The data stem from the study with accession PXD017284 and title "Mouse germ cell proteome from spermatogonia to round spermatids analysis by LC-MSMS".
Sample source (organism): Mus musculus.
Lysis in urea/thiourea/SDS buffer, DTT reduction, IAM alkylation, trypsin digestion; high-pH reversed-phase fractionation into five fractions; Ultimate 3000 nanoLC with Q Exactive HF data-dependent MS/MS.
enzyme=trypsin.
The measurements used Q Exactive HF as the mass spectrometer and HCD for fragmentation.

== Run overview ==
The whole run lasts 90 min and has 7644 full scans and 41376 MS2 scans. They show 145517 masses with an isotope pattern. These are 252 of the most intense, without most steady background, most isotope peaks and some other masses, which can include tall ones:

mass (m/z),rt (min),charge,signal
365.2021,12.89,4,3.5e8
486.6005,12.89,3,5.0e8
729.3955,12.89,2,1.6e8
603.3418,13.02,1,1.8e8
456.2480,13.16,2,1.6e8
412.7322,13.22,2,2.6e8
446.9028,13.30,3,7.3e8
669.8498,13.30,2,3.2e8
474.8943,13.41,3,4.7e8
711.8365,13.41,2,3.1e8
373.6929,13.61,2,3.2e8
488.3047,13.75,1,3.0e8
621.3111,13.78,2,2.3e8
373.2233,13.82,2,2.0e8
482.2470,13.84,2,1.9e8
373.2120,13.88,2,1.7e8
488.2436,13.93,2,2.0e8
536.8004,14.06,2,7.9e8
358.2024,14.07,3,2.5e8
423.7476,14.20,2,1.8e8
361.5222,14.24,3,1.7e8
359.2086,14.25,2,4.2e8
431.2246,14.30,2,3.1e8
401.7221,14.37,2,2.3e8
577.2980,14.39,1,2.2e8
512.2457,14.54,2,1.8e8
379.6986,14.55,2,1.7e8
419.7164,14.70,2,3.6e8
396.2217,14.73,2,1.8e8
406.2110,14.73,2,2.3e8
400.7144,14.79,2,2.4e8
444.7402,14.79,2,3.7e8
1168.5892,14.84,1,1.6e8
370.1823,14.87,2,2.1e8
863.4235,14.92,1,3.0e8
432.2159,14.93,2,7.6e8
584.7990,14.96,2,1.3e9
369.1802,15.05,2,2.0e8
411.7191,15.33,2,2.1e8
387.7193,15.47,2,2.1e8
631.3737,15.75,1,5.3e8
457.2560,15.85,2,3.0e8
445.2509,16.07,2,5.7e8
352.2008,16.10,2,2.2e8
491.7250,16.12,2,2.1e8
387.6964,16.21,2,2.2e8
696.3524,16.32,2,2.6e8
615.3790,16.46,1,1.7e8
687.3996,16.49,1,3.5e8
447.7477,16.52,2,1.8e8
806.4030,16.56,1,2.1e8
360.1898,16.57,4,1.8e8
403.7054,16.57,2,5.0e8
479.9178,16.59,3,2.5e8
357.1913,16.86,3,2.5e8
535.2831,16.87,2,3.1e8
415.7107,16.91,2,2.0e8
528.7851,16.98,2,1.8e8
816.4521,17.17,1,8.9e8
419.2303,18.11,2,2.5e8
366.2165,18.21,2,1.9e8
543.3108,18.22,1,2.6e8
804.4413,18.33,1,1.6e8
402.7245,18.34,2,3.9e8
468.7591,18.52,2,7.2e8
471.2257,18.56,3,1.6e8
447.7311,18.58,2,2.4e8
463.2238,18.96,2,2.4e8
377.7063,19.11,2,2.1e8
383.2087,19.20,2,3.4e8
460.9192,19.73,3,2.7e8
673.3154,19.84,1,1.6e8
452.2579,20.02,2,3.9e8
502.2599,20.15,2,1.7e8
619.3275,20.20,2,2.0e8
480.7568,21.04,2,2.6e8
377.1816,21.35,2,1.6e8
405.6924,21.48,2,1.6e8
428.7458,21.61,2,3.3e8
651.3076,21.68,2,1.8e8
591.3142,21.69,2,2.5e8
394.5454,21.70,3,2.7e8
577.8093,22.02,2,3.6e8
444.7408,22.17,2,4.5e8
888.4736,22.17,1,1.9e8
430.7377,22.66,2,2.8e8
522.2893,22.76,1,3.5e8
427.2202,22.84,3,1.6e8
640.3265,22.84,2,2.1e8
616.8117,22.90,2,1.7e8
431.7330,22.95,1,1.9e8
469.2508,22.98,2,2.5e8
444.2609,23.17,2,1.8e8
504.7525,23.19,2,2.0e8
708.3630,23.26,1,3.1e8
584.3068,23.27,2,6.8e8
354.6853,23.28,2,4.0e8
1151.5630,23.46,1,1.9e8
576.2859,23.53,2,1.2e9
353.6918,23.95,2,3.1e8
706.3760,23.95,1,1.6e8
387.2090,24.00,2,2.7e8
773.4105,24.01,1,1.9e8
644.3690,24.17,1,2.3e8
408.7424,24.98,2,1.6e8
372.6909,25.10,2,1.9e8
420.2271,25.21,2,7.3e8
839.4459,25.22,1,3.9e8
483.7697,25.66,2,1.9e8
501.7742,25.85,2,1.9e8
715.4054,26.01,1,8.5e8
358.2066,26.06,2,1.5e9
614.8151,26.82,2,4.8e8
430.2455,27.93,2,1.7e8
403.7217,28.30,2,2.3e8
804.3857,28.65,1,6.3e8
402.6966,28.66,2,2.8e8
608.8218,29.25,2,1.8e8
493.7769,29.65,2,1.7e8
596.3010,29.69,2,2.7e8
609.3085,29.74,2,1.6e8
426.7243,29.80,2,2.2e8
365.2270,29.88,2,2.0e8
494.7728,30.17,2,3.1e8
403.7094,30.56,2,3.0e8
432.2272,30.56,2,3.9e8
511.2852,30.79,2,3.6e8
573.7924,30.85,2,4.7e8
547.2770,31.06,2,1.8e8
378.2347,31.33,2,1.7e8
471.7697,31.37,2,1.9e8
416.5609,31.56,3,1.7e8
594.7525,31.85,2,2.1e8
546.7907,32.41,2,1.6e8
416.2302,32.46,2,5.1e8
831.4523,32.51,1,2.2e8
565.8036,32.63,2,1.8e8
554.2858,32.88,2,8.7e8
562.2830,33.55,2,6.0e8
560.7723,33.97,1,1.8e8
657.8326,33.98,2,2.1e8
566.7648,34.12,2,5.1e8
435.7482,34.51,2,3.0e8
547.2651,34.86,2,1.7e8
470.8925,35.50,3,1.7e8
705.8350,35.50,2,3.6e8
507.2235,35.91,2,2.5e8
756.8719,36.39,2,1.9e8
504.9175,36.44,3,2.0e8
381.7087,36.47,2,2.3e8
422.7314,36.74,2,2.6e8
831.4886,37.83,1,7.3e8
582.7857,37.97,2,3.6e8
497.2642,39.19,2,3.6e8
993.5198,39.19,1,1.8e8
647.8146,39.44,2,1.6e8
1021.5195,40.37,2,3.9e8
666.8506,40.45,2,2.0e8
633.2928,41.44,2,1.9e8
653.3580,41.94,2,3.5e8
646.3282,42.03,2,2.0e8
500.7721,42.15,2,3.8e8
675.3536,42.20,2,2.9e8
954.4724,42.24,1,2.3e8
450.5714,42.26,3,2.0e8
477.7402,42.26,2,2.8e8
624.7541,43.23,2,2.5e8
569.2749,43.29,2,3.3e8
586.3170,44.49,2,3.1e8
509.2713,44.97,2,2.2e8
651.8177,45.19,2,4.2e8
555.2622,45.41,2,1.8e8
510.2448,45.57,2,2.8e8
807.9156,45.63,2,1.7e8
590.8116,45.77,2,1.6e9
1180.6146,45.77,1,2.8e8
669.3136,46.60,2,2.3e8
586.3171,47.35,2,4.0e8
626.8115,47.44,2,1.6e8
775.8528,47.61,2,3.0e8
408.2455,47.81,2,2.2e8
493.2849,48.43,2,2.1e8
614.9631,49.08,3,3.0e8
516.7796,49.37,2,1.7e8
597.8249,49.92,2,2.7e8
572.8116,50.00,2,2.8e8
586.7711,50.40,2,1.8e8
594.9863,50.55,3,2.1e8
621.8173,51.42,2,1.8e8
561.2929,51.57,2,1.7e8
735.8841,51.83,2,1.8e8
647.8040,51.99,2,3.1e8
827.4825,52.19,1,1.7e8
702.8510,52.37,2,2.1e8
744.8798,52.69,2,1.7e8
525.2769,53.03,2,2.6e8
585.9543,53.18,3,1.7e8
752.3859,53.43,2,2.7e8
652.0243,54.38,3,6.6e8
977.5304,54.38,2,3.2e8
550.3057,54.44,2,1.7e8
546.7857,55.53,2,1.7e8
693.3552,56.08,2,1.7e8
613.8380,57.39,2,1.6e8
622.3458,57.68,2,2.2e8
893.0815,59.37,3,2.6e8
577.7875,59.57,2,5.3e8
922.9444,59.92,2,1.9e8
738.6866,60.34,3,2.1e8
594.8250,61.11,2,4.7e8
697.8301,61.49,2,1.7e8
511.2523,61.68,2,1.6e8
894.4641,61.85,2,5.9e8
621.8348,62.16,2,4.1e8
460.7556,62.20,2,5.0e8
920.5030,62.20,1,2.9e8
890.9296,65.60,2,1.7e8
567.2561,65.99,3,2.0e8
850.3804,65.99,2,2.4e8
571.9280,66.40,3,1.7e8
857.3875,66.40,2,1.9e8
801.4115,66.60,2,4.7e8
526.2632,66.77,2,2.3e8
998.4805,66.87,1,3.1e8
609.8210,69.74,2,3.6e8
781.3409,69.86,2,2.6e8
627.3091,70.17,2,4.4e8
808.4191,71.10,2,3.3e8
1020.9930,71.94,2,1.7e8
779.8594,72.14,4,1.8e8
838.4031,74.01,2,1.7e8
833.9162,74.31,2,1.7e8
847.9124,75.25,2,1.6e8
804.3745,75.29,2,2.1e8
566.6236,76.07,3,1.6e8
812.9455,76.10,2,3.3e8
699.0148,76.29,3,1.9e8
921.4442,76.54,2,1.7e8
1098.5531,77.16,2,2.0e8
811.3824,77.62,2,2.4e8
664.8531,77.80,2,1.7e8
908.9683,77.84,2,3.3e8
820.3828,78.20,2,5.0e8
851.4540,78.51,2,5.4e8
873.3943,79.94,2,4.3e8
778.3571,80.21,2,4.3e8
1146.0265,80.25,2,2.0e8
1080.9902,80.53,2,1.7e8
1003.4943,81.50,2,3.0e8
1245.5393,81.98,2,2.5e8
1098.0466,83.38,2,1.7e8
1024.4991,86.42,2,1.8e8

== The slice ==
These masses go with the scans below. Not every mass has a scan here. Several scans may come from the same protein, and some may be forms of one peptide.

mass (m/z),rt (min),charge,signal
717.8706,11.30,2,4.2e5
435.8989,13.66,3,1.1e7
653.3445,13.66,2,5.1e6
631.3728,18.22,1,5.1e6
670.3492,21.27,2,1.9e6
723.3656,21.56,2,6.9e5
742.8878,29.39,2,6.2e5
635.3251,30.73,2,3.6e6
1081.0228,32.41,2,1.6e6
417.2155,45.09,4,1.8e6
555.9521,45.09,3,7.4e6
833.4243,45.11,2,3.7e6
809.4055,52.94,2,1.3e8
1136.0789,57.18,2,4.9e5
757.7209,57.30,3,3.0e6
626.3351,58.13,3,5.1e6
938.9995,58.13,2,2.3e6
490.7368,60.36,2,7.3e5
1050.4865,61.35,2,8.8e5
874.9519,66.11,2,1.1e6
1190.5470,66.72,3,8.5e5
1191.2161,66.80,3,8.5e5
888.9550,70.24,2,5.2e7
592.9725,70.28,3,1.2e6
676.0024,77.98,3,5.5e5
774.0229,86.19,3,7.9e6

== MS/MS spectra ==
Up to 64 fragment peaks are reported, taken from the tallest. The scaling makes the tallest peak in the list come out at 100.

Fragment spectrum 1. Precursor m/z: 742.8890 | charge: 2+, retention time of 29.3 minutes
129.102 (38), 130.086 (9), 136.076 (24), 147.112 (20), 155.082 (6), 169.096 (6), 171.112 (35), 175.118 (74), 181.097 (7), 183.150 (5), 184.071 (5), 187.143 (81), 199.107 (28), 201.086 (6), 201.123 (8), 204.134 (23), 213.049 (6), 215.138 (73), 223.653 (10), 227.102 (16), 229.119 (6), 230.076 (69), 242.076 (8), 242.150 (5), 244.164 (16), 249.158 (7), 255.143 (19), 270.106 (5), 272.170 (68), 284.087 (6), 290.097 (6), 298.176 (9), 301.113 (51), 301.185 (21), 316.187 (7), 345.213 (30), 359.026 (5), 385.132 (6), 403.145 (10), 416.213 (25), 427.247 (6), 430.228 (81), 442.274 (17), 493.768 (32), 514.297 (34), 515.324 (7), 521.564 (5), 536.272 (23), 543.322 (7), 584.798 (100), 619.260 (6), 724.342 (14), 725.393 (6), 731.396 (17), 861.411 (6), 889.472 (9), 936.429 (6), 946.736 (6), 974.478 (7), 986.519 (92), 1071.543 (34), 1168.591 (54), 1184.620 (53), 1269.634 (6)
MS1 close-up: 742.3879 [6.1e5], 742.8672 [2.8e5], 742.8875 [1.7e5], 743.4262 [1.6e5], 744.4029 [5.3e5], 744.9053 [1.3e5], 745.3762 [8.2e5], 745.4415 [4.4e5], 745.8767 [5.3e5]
Top hit: TLTPPLNKEEADR as its M+1 isotope, probability 99%
From: U3 small nucleolar RNA-associated protein 14 homolog B (Utp14b, Q6EJB6)
Explained peaks: 584.798 is y10^2; 187.143 is a2; 175.118 is y1; 215.138 is b2; 1168.591 is y10; 1071.543 is y9; 536.272 is y9^2; 298.176 is b3-H2O; 316.187 is b3; 974.478 is y8; 1269.634 is y11; 861.411 is y7; 619.260 is y5

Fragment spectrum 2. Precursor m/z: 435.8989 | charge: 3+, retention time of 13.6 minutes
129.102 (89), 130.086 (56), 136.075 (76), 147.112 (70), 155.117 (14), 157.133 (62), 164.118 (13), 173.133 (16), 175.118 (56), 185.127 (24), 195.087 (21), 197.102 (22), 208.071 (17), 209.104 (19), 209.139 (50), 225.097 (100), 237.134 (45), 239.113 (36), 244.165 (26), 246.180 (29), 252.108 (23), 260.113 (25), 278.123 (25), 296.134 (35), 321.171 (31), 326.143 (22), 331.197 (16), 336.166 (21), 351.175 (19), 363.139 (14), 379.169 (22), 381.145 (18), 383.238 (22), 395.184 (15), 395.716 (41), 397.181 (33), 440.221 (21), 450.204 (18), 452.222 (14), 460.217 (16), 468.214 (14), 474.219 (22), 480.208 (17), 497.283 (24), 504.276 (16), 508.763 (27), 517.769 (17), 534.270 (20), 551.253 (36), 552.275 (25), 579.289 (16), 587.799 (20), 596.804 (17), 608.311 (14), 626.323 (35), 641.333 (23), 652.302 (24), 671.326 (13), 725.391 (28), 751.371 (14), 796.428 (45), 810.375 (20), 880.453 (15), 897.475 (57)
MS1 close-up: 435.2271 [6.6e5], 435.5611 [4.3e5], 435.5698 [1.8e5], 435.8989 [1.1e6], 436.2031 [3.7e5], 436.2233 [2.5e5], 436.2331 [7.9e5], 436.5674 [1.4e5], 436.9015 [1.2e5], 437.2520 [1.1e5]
Top hit: LASHTAVENHVK, probability 99%
From: Ribose-5-phosphate isomerase (Rpia, P47968)
Explained peaks: 129.102 is y1-H2O; 147.112 is y1; 157.133 is a2; 897.475 is y8; 130.086 is y1-NH3; 796.428 is y7; 626.323 is y5; 296.134 is int. ASH; 397.181 is int. ASHT; 246.180 is y2; 725.391 is y6; 508.763 is y9-H2O^2; 244.165 is a3; 552.275 is y10-H2O^2; 278.123 is int. ASH-H2O; 185.127 is b2; 497.283 is y4; 326.143 is int. SHT; 383.238 is y3; 587.799 is y11-H2O^2; 351.175 is int. NHV; 596.804 is y11^2; 517.769 is y9^2; 880.453 is y8-NH3; 608.311 is y5-H2O

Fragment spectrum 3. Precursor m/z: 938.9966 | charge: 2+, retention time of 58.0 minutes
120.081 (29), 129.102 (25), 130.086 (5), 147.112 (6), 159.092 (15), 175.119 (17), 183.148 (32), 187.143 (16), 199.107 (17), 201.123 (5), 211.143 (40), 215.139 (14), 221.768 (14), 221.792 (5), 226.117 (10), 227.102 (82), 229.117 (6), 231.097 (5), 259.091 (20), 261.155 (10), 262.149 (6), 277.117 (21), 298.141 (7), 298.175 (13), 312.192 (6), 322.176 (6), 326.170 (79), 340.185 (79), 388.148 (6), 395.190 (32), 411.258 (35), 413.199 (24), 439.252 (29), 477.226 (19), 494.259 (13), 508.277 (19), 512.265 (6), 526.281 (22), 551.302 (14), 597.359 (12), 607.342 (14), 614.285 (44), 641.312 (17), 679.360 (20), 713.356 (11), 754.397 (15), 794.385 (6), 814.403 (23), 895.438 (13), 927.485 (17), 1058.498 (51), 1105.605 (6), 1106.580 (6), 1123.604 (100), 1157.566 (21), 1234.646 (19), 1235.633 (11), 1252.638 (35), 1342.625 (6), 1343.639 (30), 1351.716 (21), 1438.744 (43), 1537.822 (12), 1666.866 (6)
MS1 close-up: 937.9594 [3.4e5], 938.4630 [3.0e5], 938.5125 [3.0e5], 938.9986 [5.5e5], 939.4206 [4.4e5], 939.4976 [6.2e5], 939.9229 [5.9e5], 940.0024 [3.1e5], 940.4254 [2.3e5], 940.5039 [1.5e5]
Top hit: LPEVSVEPVLTVHSENK, probability 99%
From: Pinin (Pnn, O35691)
Explained peaks: 1123.604 is y10; 227.102 is int. PE; 340.185 is b3; 326.170 is int. PEV; 614.285 is y5; 1438.744 is y13; 211.143 is b2; 411.258 is a4; 1252.638 is y11; 183.148 is a2; 439.252 is b4; 129.102 is y1-H2O; 413.199 is int. PEVS; 814.403 is y7; 526.281 is b5; 1351.716 is y12; 1234.646 is y11-H2O; 477.226 is y4; 508.277 is b5-H2O; 199.107 is int. PE-CO; 927.485 is y8; 641.312 is int. PEVSVE; 187.143 is int. LT-CO; 754.397 is b7; 607.342 is b6-H2O; 215.139 is int. LT; 1537.822 is y14; 1235.633 is y11-NH3; 713.356 is y6; 261.155 is y2; 1666.866 is y15; 1105.605 is y10-H2O; 147.112 is y1; 512.265 is int. PEVSV; 229.117 is int. EV; 322.176 is b3-H2O; 312.192 is a3; 1106.580 is y10-NH3; 201.123 is int. TV; 130.086 is y1-NH3

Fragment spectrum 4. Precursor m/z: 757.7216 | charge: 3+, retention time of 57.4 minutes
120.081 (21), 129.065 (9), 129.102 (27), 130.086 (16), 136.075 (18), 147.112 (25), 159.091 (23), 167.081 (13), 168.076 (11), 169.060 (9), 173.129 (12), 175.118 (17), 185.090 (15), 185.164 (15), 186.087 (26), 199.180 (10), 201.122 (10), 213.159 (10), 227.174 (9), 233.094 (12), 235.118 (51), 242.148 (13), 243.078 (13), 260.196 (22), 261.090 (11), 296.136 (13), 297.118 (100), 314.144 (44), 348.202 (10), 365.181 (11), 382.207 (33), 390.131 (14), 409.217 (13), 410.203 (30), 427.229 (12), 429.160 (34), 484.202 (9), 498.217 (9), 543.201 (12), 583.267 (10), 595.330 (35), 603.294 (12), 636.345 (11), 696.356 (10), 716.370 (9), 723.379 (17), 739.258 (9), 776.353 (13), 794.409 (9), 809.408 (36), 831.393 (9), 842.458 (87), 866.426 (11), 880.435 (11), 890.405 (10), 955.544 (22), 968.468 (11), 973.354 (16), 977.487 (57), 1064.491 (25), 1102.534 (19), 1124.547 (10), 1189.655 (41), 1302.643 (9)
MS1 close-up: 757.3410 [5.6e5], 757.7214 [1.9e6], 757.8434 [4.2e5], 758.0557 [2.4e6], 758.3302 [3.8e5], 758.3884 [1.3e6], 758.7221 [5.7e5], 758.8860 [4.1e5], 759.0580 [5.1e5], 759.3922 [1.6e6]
Top hit: QGQIINPSEDPHLPQEEVLK, probability 99%
From: 2-oxoisovalerate dehydrogenase subunit alpha, mitochondrial (Bckdha, P50136)
Explained peaks: 297.118 is b3-NH3; 842.458 is y7; 235.118 is int. PH; 314.144 is b3; 1189.655 is y10; 809.408 is y14^2; 595.330 is y10^2; 429.160 is int. PSED; 410.203 is b4-NH3; 129.102 is y1-H2O; 186.087 is b2; 147.112 is y1; 1064.491 is b10-H2O; 260.196 is y2; 955.544 is y8; 130.086 is y1-NH3; 185.090 is int. PS; 185.164 is int. VL-CO; 242.148 is int. QI; 296.136 is b3-H2O; 409.217 is b4-H2O; 167.081 is int. PS-H2O; 427.229 is b4; 866.426 is y15^2; 168.076 is b2-H2O; 636.345 is b6-H2O; 213.159 is int. VL; 199.180 is int. II-CO; 583.267 is int. PQEEV; 696.356 is int. PQEEVL; 348.202 is int. PHL; 227.174 is int. II; 484.202 is int. PQEE; 169.060 is b2-NH3

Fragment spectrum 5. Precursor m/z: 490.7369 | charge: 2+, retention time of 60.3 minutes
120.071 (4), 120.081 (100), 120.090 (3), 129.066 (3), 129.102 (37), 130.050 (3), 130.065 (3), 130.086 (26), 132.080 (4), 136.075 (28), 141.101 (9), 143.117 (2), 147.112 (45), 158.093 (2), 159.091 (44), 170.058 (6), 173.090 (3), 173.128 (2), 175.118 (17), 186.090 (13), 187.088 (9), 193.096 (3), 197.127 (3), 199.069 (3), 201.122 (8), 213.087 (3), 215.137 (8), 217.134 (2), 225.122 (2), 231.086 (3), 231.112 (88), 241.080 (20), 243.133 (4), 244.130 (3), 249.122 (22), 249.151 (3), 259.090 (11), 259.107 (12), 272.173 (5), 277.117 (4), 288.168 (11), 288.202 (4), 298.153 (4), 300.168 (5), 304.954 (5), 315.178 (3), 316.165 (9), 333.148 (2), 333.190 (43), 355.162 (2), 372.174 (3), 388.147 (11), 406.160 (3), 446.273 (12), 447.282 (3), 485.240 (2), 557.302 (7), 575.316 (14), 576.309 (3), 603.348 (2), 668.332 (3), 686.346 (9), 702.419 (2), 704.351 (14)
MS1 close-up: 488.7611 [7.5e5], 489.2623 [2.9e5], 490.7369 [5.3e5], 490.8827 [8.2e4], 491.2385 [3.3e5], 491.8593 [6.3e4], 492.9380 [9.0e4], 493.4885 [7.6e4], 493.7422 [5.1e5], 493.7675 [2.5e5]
Top hit: EFEELWK, probability 99%
From: U3 small nucleolar RNA-associated protein 14 homolog B (Utp14b, Q6EJB6)
Explained peaks: 120.081 is immonium F; 147.112 is y1; 159.091 is immonium W; 333.190 is y2; 129.102 is y1-H2O; 130.086 is y1-NH3; 249.122 is a2; 241.080 is int. EE-H2O; 575.316 is y4; 259.107 is b2-H2O; 446.273 is y3; 388.147 is b3-H2O; 259.090 is int. EE; 686.346 is y5-H2O; 316.165 is y2-NH3; 215.137 is int. EL-CO; 557.302 is y4-H2O; 300.168 is int. LW; 272.173 is int. LW-CO; 277.117 is b2; 243.133 is int. EL; 315.178 is y2-H2O; 372.174 is int. EEL; 406.160 is b3; 225.122 is int. EL-H2O

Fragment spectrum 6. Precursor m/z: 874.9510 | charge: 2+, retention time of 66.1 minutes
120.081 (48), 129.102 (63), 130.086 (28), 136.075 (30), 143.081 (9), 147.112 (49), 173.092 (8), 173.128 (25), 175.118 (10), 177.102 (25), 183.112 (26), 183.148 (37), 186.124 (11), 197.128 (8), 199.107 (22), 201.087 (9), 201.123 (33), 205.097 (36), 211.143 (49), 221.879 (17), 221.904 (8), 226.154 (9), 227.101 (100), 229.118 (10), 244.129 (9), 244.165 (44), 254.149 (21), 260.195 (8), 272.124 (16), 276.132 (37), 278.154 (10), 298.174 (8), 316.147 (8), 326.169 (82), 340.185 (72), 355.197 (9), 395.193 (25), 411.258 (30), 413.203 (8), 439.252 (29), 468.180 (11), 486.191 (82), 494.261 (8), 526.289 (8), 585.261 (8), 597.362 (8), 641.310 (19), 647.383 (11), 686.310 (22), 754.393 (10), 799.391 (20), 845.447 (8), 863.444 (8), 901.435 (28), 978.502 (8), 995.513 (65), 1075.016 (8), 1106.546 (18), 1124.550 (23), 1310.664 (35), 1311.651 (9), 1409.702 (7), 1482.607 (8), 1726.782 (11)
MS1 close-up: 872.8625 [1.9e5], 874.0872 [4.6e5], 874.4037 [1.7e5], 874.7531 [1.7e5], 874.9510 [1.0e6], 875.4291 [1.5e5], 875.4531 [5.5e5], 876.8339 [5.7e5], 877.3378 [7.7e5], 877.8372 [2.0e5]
Against scan 3, this peptide measures about 128.09 Da lighter. Recurring here: that scan's b2, b3, b4, b5 and b7. Moved by the same mass: scan 3's y5 to 486.191 (y4 here), y6 to 585.261 (y5 here), y7 to 686.310 (y6 here), y8 to 799.391 (y7 here), y10 to 995.513 (y9 here).
Top hit: LPEVSVEPVLTVHSEN, probability 99%
From: Pinin (Pnn, O35691)
Explained peaks: 486.191 is y4; 326.169 is int. PEV; 340.185 is b3; 995.513 is y9; 211.143 is b2; 183.148 is a2; 1310.664 is y12; 411.258 is a4; 439.252 is b4; 1124.550 is y10; 686.310 is y6; 799.391 is y7; 641.310 is int. PEVSVE; 1106.546 is y10-H2O; 647.383 is int. PVLTVH; 468.180 is y4-H2O; 754.393 is b7; 585.261 is y5; 413.203 is int. PEVS; 526.289 is b5; 316.147 is int. EVS; 1409.702 is y13

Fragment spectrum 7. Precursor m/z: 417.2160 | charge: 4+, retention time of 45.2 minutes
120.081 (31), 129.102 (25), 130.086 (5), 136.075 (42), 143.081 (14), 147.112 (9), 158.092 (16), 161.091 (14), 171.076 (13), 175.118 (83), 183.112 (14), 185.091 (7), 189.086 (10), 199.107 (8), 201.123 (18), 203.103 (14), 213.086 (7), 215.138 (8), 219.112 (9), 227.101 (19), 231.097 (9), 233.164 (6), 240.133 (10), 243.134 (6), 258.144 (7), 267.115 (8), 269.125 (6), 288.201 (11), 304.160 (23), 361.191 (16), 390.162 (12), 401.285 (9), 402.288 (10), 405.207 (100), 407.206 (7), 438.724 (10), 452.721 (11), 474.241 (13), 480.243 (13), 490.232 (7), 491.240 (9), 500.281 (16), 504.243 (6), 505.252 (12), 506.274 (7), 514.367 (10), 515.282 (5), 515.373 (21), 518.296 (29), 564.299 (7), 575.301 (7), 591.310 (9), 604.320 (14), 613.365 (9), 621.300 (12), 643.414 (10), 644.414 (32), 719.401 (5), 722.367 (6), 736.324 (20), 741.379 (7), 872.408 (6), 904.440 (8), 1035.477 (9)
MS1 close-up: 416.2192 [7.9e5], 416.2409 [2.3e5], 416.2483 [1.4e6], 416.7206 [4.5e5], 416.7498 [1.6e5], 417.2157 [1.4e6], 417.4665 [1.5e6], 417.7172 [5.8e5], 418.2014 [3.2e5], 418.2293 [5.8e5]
Top hit: KEKEPEYMLLTER, probability 99%
From: Double-stranded RNA-binding protein Staufen homolog 1 (Stau1, Q9Z108)
Explained peaks: 405.207 is y3; 175.118 is y1; 136.075 is immonium Y; 518.296 is y4; 304.160 is y2; 227.101 is int. EP; 158.092 is y1-NH3; 500.281 is y4-H2O; 203.103 is int. TE-CO; 390.162 is int. PEY; 452.721 is b7^2; 240.133 is b2-H2O; 231.097 is int. TE; 613.365 is y5-H2O; 1035.477 is b8; 199.107 is int. EP-CO; 904.440 is b7; 215.138 is int. LT; 258.144 is b2; 213.086 is int. TE-H2O; 741.379 is b6; 515.282 is b4

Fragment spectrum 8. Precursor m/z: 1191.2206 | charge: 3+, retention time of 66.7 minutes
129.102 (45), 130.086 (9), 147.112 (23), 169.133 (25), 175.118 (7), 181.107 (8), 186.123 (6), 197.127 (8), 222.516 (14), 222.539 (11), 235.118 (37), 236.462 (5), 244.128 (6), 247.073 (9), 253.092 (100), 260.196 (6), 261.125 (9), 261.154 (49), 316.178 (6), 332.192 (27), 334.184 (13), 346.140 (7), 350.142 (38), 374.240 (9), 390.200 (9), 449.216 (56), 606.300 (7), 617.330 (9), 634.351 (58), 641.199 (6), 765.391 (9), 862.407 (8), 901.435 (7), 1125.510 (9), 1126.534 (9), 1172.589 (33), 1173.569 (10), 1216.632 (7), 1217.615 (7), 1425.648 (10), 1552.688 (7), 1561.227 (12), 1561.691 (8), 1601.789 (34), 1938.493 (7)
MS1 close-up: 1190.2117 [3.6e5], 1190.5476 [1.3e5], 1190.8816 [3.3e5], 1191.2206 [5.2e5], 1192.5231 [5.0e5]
Top hit: VPHDPVALEEHFRDDDEGPVSNQGYMPYLNK as its M+3 isotope, probability 85%
From: Switch-associated protein 70 (Swap70, Q6A028)
Explained peaks: 634.351 is y5; 449.216 is b4; 261.154 is y2; 129.102 is y1-H2O; 350.142 is int. PHD; 169.133 is a2; 147.112 is y1; 334.184 is b3; 130.086 is y1-NH3; 765.391 is y6; 617.330 is y5-NH3; 374.240 is y3; 197.127 is b2; 316.178 is b3-H2O; 244.128 is y2-NH3

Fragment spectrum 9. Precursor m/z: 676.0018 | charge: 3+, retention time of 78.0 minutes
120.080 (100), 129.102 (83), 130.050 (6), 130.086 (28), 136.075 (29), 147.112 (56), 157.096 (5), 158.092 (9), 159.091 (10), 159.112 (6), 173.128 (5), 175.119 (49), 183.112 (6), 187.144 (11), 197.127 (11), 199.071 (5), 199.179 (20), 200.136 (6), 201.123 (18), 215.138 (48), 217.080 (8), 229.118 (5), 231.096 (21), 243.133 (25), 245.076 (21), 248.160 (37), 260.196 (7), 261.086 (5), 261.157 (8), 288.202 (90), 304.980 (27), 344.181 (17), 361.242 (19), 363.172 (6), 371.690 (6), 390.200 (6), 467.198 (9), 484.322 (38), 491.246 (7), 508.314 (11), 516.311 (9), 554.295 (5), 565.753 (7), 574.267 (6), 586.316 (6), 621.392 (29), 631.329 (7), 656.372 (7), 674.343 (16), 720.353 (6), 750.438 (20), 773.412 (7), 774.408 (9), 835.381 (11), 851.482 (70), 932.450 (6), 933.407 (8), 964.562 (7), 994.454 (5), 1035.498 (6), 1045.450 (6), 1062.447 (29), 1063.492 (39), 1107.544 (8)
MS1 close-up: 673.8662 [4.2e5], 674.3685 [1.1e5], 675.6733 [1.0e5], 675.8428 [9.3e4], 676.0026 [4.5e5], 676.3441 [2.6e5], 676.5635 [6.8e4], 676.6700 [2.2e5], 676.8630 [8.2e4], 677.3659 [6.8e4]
Top hit: KGEKDEMDELTELFITK, probability 99%
From: Zinc finger protein 292 (Zfp292, Q9Z2U2)
Explained peaks: 120.080 is immonium F; 129.102 is y1-H2O; 851.482 is y7; 147.112 is y1; 248.160 is y2; 1062.447 is b9; 621.392 is y5; 130.086 is y1-NH3; 750.438 is y6; 361.242 is y3; 344.181 is int. ELT; 508.314 is y4; 467.198 is b8^2; 933.407 is b8; 964.562 is y8; 491.246 is int. TELF; 390.200 is int. ELF

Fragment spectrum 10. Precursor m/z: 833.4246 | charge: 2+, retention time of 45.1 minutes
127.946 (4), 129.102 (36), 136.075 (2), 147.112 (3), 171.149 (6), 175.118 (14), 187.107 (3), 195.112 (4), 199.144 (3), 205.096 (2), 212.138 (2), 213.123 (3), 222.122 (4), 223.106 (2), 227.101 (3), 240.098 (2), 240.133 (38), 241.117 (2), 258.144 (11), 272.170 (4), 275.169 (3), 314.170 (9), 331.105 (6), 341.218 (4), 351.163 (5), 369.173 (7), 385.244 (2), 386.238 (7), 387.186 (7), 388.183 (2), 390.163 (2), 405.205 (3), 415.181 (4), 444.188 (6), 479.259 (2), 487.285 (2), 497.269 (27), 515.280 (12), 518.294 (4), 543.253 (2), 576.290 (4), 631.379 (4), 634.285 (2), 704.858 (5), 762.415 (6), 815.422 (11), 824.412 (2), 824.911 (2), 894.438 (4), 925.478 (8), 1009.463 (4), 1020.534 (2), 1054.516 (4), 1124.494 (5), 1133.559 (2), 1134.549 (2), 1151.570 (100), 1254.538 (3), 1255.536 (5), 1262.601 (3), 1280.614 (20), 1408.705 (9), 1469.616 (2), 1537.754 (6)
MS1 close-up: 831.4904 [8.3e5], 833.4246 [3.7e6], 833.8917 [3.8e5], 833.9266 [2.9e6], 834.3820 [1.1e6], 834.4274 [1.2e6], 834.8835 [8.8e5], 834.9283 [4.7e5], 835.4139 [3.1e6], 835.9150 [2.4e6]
The same neutral mass as scan 7, in a different charge state and at about the same time. The peaks in common include scan 7's b2, b4, y1, y3 and y4.
Top hit: KEKEPEYMLLTER, probability 99%
From: Double-stranded RNA-binding protein Staufen homolog 1 (Stau1, Q9Z108)
Explained peaks: 1151.570 is y9; 240.133 is b2-H2O; 497.269 is b4-H2O; 1280.614 is y10; 175.118 is y1; 515.280 is b4; 258.144 is b2; 1408.705 is y11; 925.478 is y7; 386.238 is b3; 387.186 is int. EKE; 369.173 is int. EKE-H2O; 1537.754 is y12; 762.415 is y6; 704.858 is y11^2; 576.290 is y9^2; 518.294 is y4; 631.379 is y5; 1054.516 is y8; 227.101 is int. EP; 1262.601 is y10-H2O; 405.205 is y3; 390.163 is int. PEY; 241.117 is b2-NH3; 824.911 is parent-NH3^2; 634.285 is int. PEYML; 1134.549 is y9-NH3; 487.285 is a4; 1133.559 is y9-H2O; 388.183 is y3-NH3; 136.075 is immonium Y

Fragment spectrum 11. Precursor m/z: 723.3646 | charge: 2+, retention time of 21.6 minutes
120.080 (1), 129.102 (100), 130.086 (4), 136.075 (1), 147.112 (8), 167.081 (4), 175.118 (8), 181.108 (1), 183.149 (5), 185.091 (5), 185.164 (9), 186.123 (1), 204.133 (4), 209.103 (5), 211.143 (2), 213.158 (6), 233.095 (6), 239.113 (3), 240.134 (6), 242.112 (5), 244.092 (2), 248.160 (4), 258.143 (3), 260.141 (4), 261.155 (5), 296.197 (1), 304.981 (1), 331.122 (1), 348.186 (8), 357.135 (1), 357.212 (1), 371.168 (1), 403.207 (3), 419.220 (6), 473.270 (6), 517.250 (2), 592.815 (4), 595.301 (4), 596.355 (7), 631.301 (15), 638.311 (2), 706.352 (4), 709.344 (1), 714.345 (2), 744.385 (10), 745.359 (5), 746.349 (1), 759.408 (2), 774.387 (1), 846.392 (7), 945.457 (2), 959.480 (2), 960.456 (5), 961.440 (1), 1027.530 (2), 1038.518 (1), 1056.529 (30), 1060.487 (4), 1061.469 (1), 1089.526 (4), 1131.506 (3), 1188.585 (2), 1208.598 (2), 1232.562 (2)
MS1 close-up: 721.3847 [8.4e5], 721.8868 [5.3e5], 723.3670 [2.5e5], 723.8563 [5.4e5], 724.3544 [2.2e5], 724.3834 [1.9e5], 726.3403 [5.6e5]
Top hit: EMKPLTNPDASGGK as its M+1 isotope, probability 90%
From: U3 small nucleolar RNA-associated protein 14 homolog B (Utp14b, Q6EJB6)
Explained peaks: 129.102 is y1-H2O; 1056.529 is y11; 631.301 is y7; 147.112 is y1; 348.186 is y4; 846.392 is y9; 419.220 is y5; 233.095 is a2; 261.155 is y3; 130.086 is y1-NH3; 592.815 is y12^2; 204.133 is y2; 638.311 is int. PLTNPD; 714.345 is parent-NH3^2; 959.480 is y10; 371.168 is b3-H2O; 186.123 is y2-H2O; 1038.518 is y11-H2O; 331.122 is int. DASG

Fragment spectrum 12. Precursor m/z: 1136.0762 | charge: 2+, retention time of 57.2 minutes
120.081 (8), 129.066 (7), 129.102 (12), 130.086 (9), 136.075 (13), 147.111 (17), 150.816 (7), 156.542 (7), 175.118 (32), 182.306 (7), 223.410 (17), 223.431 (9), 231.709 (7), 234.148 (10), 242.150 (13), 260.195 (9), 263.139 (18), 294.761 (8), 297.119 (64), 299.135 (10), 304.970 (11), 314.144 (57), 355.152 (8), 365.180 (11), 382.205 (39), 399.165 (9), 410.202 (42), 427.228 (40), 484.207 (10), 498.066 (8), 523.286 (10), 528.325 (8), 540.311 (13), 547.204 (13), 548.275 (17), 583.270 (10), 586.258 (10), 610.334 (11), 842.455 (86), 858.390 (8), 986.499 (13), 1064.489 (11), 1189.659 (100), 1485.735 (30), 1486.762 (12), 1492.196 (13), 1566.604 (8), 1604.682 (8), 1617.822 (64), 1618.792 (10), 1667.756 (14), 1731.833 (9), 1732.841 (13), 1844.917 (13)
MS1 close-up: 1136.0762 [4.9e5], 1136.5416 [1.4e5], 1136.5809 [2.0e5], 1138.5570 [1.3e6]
Same neutral mass as scan 4, in a different charge state and at about the same time. The peaks in common include scan 4's b3, b4, y1, y2, y7 and y10.
Top hit: QGQIINPSEDPHLPQEEVLK, probability 90%
From: 2-oxoisovalerate dehydrogenase subunit alpha, mitochondrial (Bckdha, P50136)
Explained peaks: 1189.659 is y10; 842.455 is y7; 1617.822 is y14; 297.119 is b3-NH3; 314.144 is b3; 410.202 is b4-NH3; 427.228 is b4; 147.111 is y1; 242.150 is int. QI; 540.311 is b5; 1732.841 is y15 isotope; 1844.917 is y16; 129.102 is y1-H2O; 1064.489 is b10-H2O; 583.270 is int. PQEEV; 299.135 is int. NPS; 523.286 is b5-NH3; 260.195 is y2; 1731.833 is y15; 130.086 is y1-NH3

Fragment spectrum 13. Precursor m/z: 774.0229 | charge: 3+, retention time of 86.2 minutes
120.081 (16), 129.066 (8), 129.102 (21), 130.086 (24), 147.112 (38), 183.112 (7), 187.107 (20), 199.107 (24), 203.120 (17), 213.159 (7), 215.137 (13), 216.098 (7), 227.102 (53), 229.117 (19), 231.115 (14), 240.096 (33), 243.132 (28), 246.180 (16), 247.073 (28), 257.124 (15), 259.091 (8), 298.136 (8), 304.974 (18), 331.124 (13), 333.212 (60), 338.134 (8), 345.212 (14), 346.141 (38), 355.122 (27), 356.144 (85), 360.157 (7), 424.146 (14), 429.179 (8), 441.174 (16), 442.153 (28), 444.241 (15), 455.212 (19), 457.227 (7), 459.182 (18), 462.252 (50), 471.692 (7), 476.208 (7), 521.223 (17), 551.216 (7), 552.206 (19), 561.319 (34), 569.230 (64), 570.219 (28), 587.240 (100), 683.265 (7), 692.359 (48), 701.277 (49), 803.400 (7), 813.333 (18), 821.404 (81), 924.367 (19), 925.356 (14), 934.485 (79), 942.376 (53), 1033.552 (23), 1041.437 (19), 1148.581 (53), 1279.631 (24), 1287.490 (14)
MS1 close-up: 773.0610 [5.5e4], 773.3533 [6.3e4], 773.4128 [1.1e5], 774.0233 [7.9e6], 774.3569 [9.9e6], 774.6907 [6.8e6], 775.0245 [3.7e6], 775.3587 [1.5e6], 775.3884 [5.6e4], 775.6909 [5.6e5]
Top hit: QQDSQPEEVMDVLEMVESVK, probability 99%
From: Pinin (Pnn, O35691)
Explained peaks: 587.240 is b5; 356.144 is int. PEE; 821.404 is y7; 934.485 is y8; 569.230 is b5-H2O; 333.212 is y3; 1148.581 is y10; 942.376 is b8; 227.102 is int. PE; 462.252 is y4; 701.277 is int. PEEVMD; 692.359 is y6; 346.141 is int. VMD; 147.112 is y1; 561.319 is y5; 240.096 is b2-NH3; 570.219 is b5-NH3; 243.132 is int. LE; 247.073 is int. MD; 442.153 is b4-NH3; 355.122 is b3-NH3; 130.086 is y1-NH3; 1279.631 is y11; 199.107 is int. PE-CO; 1033.552 is y9; 129.102 is y1-H2O; 187.107 is int. SV; 1041.437 is b9; 924.367 is b8-H2O; 229.117 is int. EV; 455.212 is int. PEEV; 459.182 is b4; 813.333 is b7; 203.120 is int. VM-CO; 246.180 is y2; 441.174 is b4-H2O; 444.241 is y4-H2O; 257.124 is b2; 925.356 is b8-NH3; 231.115 is int. VM; 331.124 is int. QDS; 215.137 is int. LE-CO; 259.091 is int. EE; 338.134 is int. PEE-H2O; 216.098 is int. SQ; 360.157 is int. EVM; 213.159 is int. VL; 457.227 is int. DVLE; 803.400 is y7-H2O

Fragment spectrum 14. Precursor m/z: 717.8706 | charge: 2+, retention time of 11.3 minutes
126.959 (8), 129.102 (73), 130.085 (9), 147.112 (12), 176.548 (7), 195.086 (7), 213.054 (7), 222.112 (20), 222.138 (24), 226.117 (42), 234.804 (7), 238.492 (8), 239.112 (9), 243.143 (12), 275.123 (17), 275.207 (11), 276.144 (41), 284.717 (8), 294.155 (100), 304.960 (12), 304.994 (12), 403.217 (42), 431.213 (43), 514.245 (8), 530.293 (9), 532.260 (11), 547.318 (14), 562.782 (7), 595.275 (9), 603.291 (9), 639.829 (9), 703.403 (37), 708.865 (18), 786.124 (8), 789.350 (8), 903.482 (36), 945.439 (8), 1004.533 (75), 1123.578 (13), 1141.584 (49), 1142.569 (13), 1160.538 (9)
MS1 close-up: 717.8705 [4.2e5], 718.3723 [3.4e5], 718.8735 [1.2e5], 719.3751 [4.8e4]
Top hit: VGHHTAEGVGTNKK, probability 99%
From: Double-stranded RNA-binding protein Staufen homolog 1 (Stau1, Q9Z108)
Explained peaks: 294.155 is b3; 1004.533 is y10; 129.102 is a2; 1141.584 is y11; 431.213 is b4; 403.217 is a4; 276.144 is b3-H2O; 703.403 is y7; 903.482 is y9; 708.865 is parent-H2O^2; 275.123 is int. HH; 547.318 is y5; 1123.578 is y11-H2O; 243.143 is int. NK; 147.112 is y1; 532.260 is b5; 275.207 is y2; 130.085 is y1-NH3; 239.112 is int. HT; 530.293 is y5-NH3; 603.291 is b6; 639.829 is y12^2; 1160.538 is b12; 945.439 is b10; 514.245 is b5-H2O; 195.086 is int. GH; 562.782 is y11-NH3^2

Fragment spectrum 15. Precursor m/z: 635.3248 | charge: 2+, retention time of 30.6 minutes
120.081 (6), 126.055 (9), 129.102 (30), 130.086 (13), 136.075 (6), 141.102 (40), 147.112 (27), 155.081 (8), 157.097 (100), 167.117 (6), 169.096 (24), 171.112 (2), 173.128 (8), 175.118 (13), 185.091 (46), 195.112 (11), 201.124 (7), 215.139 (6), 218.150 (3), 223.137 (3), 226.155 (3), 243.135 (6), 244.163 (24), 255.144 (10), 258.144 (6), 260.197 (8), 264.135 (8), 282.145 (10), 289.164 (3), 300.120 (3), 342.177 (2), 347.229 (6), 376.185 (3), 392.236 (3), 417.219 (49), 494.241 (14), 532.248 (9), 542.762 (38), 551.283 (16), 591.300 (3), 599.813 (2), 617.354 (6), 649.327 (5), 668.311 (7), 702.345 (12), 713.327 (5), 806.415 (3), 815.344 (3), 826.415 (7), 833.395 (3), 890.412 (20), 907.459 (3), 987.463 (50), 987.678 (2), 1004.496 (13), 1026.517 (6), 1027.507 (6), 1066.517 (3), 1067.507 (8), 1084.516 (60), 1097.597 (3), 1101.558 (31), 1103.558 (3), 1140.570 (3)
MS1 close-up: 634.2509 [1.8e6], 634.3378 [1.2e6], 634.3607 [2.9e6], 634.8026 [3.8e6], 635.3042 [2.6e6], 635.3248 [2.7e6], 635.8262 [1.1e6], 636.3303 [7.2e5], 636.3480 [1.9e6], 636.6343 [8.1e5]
Top hit: APPPTAGSMAIEK, probability 99%
From: Small subunit processome component 20 homolog (Utp20, Q5XG71)
Explained peaks: 1084.516 is y11-NH3; 987.463 is y10-NH3; 141.102 is a2; 542.762 is y11-NH3^2; 1101.558 is y11; 129.102 is y1-H2O; 147.112 is y1; 169.096 is b2; 890.412 is y9-NH3; 551.283 is y11^2; 494.241 is y10-NH3^2; 1004.496 is y10; 130.086 is y1-NH3; 195.112 is int. PP; 243.135 is int. IE; 258.144 is y2-H2O; 215.139 is int. IE-CO; 167.117 is int. PP-CO; 591.300 is y12-NH3^2; 907.459 is y9; 806.415 is y8; 599.813 is y12^2

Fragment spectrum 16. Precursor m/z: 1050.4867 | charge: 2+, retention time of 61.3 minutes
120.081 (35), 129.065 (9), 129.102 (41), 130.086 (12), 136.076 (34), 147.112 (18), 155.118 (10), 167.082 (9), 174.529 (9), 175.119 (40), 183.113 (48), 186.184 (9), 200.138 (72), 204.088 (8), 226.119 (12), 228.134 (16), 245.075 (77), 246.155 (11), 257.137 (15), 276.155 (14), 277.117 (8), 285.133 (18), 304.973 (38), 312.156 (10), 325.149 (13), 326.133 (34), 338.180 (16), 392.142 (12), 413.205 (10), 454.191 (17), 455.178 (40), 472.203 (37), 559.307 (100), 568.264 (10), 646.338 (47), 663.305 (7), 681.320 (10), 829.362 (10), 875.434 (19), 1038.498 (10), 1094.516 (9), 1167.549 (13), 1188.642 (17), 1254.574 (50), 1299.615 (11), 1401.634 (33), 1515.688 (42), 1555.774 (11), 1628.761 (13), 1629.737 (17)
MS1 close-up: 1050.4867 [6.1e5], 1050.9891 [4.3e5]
Top hit: QVDEINFSEYTQSPSVEK, probability 99%
From: Transcription initiation factor TFIID subunit 7-like (Taf7l, Q9D3R9)
Explained peaks: 559.307 is y5; 245.075 is int. DE; 200.138 is a2; 1254.574 is y11; 646.338 is y6; 1515.688 is y13; 129.102 is y1-H2O; 455.178 is b4-NH3; 472.203 is b4; 120.081 is immonium F; 326.133 is b3-NH3; 136.076 is immonium Y; 1401.634 is y12; 875.434 is y8; 147.112 is y1; 454.191 is b4-H2O; 228.134 is b2; 276.155 is y2; 325.149 is b3-H2O; 1628.761 is y14; 1167.549 is y10; 130.086 is y1-NH3; 1038.498 is y9; 681.320 is b6-H2O; 829.362 is b7-NH3; 568.264 is b5-NH3

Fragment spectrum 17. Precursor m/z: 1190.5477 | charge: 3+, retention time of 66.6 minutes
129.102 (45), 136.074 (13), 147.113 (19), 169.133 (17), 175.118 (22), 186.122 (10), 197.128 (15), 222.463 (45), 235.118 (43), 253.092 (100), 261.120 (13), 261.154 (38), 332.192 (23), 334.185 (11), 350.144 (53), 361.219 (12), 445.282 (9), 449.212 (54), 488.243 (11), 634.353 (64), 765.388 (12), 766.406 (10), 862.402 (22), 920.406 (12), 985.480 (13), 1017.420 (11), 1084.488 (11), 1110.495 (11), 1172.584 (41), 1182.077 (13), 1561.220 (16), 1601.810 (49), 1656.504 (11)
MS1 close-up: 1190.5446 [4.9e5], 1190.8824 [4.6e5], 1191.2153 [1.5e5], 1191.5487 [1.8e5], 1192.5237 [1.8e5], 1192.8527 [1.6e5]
Top hit: VPHDPVALEEHFRDDDEGPVSNQGYMPYLNK as its M+1 isotope, probability 85%
From: Switch-associated protein 70 (Swap70, Q6A028)
Explained peaks: 634.353 is y5; 449.212 is b4; 350.144 is int. PHD; 129.102 is y1-H2O; 261.154 is y2; 147.113 is y1; 169.133 is a2; 197.128 is b2; 985.480 is y8; 136.074 is immonium Y; 765.388 is y6; 334.185 is b3

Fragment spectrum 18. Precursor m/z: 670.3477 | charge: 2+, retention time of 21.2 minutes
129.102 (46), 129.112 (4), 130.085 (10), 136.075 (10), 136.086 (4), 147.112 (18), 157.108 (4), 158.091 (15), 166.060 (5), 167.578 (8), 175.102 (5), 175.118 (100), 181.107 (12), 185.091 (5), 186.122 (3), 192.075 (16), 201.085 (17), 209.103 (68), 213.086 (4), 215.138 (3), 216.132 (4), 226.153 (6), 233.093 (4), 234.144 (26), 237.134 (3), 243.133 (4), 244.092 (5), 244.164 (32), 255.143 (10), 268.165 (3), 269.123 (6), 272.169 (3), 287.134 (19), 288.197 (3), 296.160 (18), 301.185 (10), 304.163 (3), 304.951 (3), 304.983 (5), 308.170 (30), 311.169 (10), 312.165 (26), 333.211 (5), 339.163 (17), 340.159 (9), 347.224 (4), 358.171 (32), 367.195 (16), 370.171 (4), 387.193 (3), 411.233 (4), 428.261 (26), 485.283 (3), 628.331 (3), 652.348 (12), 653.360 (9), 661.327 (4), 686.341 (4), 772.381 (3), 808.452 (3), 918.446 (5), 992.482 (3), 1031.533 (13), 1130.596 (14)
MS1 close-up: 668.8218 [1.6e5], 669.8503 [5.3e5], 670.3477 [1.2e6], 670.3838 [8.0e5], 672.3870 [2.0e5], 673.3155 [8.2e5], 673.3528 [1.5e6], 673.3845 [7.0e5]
Top hit: AHVLEQQGELSK as its M+1 isotope, probability 90%
From: U3 small nucleolar RNA-associated protein 14 homolog B (Utp14b, Q6EJB6)
Explained peaks: 209.103 is b2; 129.102 is y1-H2O; 308.170 is b3; 234.144 is y2; 147.112 is y1; 1130.596 is y10; 1031.533 is y9; 181.107 is a2; 130.085 is y1-NH3; 918.446 is y8; 347.224 is y3; 661.327 is b6-NH3; 216.132 is y2-H2O; 992.482 is b9; 772.381 is y7-NH3

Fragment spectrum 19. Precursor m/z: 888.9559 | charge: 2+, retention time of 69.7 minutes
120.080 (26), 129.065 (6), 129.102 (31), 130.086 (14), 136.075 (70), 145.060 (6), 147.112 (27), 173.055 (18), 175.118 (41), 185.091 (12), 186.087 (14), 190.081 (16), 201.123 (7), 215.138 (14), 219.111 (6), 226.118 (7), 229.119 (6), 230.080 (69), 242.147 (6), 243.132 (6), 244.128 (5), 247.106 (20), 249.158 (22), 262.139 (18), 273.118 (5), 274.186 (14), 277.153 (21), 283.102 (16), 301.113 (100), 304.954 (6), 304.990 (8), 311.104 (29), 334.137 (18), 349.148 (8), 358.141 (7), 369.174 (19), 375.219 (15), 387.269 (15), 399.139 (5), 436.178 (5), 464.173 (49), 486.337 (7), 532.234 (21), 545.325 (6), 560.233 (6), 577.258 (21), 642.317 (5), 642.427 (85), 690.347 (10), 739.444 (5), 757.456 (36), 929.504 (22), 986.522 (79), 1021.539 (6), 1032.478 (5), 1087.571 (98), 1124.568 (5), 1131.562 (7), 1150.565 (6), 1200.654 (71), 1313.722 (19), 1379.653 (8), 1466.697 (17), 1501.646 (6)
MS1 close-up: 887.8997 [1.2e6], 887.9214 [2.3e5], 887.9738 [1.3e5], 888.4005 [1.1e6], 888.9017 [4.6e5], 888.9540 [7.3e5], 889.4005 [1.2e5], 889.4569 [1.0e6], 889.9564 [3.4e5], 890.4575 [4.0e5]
Top hit: DGQYLLTGGDN[Deamidated]GVVIVR, probability 99%
From: Lipopolysaccharide-responsive and beige-like anchor protein (Lrba, Q9ESE1)
Explained peaks: 301.113 is b3; 1087.571 is y11; 642.427 is y6; 986.522 is y10; 1200.654 is y12; 136.075 is immonium Y; 464.173 is b4; 175.118 is y1; 757.456 is y7; 249.158 is int. YL-CO; 929.504 is y9; 277.153 is int. YL; 577.258 is b5; 173.055 is b2; 283.102 is b3-H2O; 387.269 is y3; 186.087 is int. GQ; 215.138 is int. LT; 274.186 is y2; 690.347 is b6; 349.148 is int. GQY; 486.337 is y4; 145.060 is a2; 560.233 is b5-NH3; 436.178 is a4; 273.118 is a3

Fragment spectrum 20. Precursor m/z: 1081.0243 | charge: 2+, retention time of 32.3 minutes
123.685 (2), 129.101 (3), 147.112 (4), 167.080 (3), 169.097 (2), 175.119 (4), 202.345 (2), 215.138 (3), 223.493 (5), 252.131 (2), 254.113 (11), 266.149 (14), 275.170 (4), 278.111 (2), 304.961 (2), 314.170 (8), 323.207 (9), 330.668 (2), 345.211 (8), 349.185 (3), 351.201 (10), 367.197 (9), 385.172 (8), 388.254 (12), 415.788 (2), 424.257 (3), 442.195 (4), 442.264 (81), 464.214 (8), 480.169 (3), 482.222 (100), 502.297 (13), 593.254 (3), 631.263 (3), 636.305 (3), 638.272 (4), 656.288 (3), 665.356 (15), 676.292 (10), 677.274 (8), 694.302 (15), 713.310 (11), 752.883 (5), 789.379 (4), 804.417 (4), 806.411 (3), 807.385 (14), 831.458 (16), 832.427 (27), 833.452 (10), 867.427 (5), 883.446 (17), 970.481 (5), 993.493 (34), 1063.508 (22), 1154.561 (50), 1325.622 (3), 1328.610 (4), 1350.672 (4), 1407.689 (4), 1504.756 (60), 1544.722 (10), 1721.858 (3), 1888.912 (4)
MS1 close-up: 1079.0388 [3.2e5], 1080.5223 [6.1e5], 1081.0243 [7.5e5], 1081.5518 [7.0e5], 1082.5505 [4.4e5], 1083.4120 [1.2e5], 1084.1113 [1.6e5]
Top hit: no confident match

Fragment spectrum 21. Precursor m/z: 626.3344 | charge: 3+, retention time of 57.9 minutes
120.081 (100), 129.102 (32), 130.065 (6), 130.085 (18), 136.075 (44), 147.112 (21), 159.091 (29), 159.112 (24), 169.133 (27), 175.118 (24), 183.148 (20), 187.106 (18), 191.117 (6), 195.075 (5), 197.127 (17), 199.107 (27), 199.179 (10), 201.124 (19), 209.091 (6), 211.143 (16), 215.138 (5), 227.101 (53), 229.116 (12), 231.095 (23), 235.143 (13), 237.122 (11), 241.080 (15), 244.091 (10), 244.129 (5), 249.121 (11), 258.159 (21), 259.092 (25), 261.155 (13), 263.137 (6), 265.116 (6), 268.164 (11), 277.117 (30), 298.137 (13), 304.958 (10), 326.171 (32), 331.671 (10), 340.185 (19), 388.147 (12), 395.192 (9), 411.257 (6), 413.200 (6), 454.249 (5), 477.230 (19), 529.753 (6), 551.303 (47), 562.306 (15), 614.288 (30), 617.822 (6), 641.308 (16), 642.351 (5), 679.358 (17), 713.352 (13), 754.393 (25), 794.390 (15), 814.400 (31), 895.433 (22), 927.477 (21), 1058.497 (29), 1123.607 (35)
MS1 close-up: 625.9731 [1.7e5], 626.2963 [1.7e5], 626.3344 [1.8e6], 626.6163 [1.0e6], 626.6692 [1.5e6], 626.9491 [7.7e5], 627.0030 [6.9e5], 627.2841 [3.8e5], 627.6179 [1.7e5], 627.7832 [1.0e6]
The same neutral mass as scan 3, at another charge and at about the same time. Shared peaks include that scan's y1, y2, y4, y5, y6, y7, y8 and y10.
Top hit: LPEVSVEPVLTVHSENK, probability 99%
From: Pinin (Pnn, O35691)
Explained peaks: 1123.607 is y10; 129.102 is y1-H2O; 326.171 is int. PEV; 814.400 is y7; 614.288 is y5; 754.393 is b7; 927.477 is y8; 147.112 is y1; 183.148 is a2; 477.230 is y4; 340.185 is b3; 130.085 is y1-NH3; 641.308 is int. PEVSVE; 211.143 is b2; 562.306 is y10^2; 261.155 is y2; 713.352 is y6; 411.257 is int. PVLT; 617.822 is y11-H2O^2; 413.200 is int. PEVS; 244.129 is y2-NH3

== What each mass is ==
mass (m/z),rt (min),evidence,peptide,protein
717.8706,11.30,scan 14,VGHHTAEGVGTNKK,Stau1
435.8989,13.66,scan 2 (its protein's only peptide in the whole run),LASHTAVENHVK,Rpia (rests on one peptide)
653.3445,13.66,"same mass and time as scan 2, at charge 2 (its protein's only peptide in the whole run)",LASHTAVENHVK,Rpia (rests on one peptide)
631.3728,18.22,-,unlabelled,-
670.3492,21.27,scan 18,AHVLEQQGELSK as its M+1 isotope,Utp14b
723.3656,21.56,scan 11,EMKPLTNPDASGGK as its M+1 isotope,Utp14b
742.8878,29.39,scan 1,TLTPPLNKEEADR as its M+1 isotope,Utp14b
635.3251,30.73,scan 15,APPPTAGSMAIEK,Utp20
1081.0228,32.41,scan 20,unlabelled,-
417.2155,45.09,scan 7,KEKEPEYMLLTER,Stau1
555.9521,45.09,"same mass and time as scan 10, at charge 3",KEKEPEYMLLTER,Stau1
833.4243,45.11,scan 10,KEKEPEYMLLTER,Stau1
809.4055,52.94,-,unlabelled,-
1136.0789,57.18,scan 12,QGQIINPSEDPHLPQEEVLK,Bckdha
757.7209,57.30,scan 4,QGQIINPSEDPHLPQEEVLK,Bckdha
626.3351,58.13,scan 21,LPEVSVEPVLTVHSENK,Pnn
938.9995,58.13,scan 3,LPEVSVEPVLTVHSENK,Pnn
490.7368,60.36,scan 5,EFEELWK,Utp14b
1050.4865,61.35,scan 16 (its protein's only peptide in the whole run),QVDEINFSEYTQSPSVEK,Taf7l (rests on one peptide)
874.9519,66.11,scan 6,LPEVSVEPVLTVHSEN,Pnn
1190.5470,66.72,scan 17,VPHDPVALEEHFRDDDEGPVSNQGYMPYLNK as its M+1 isotope,Swap70
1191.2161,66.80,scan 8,VPHDPVALEEHFRDDDEGPVSNQGYMPYLNK as its M+3 isotope,Swap70
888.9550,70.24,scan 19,DGQYLLTGGDN[Deamidated]GVVIVR,Lrba
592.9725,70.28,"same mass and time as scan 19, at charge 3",DGQYLLTGGDN[Deamidated]GVVIVR,Lrba
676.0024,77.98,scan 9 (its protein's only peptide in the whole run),KGEKDEMDELTELFITK,Zfp292 (rests on one peptide)
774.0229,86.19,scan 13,QQDSQPEEVMDVLEMVESVK,Pnn

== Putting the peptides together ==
- Scans 1, 5, 11 and 18: 4 peptides of U3 small nucleolar RNA-associated protein 14 homolog B (Utp14b, Q6EJB6). These scans cover residues 114-126, 266-272, 492-503 and 523-536 of its 756 residues.
- Scans 3, 6, 13 and 21: 3 peptides of Pinin (Pnn, O35691). These scans cover residues 377-396 and 545-561 of its 725 residues.
- Scans 7, 10 and 14: 2 peptides of Double-stranded RNA-binding protein Staufen homolog 1 (Stau1, Q9Z108). These scans cover residues 209-221 and 235-248 of its 487 residues.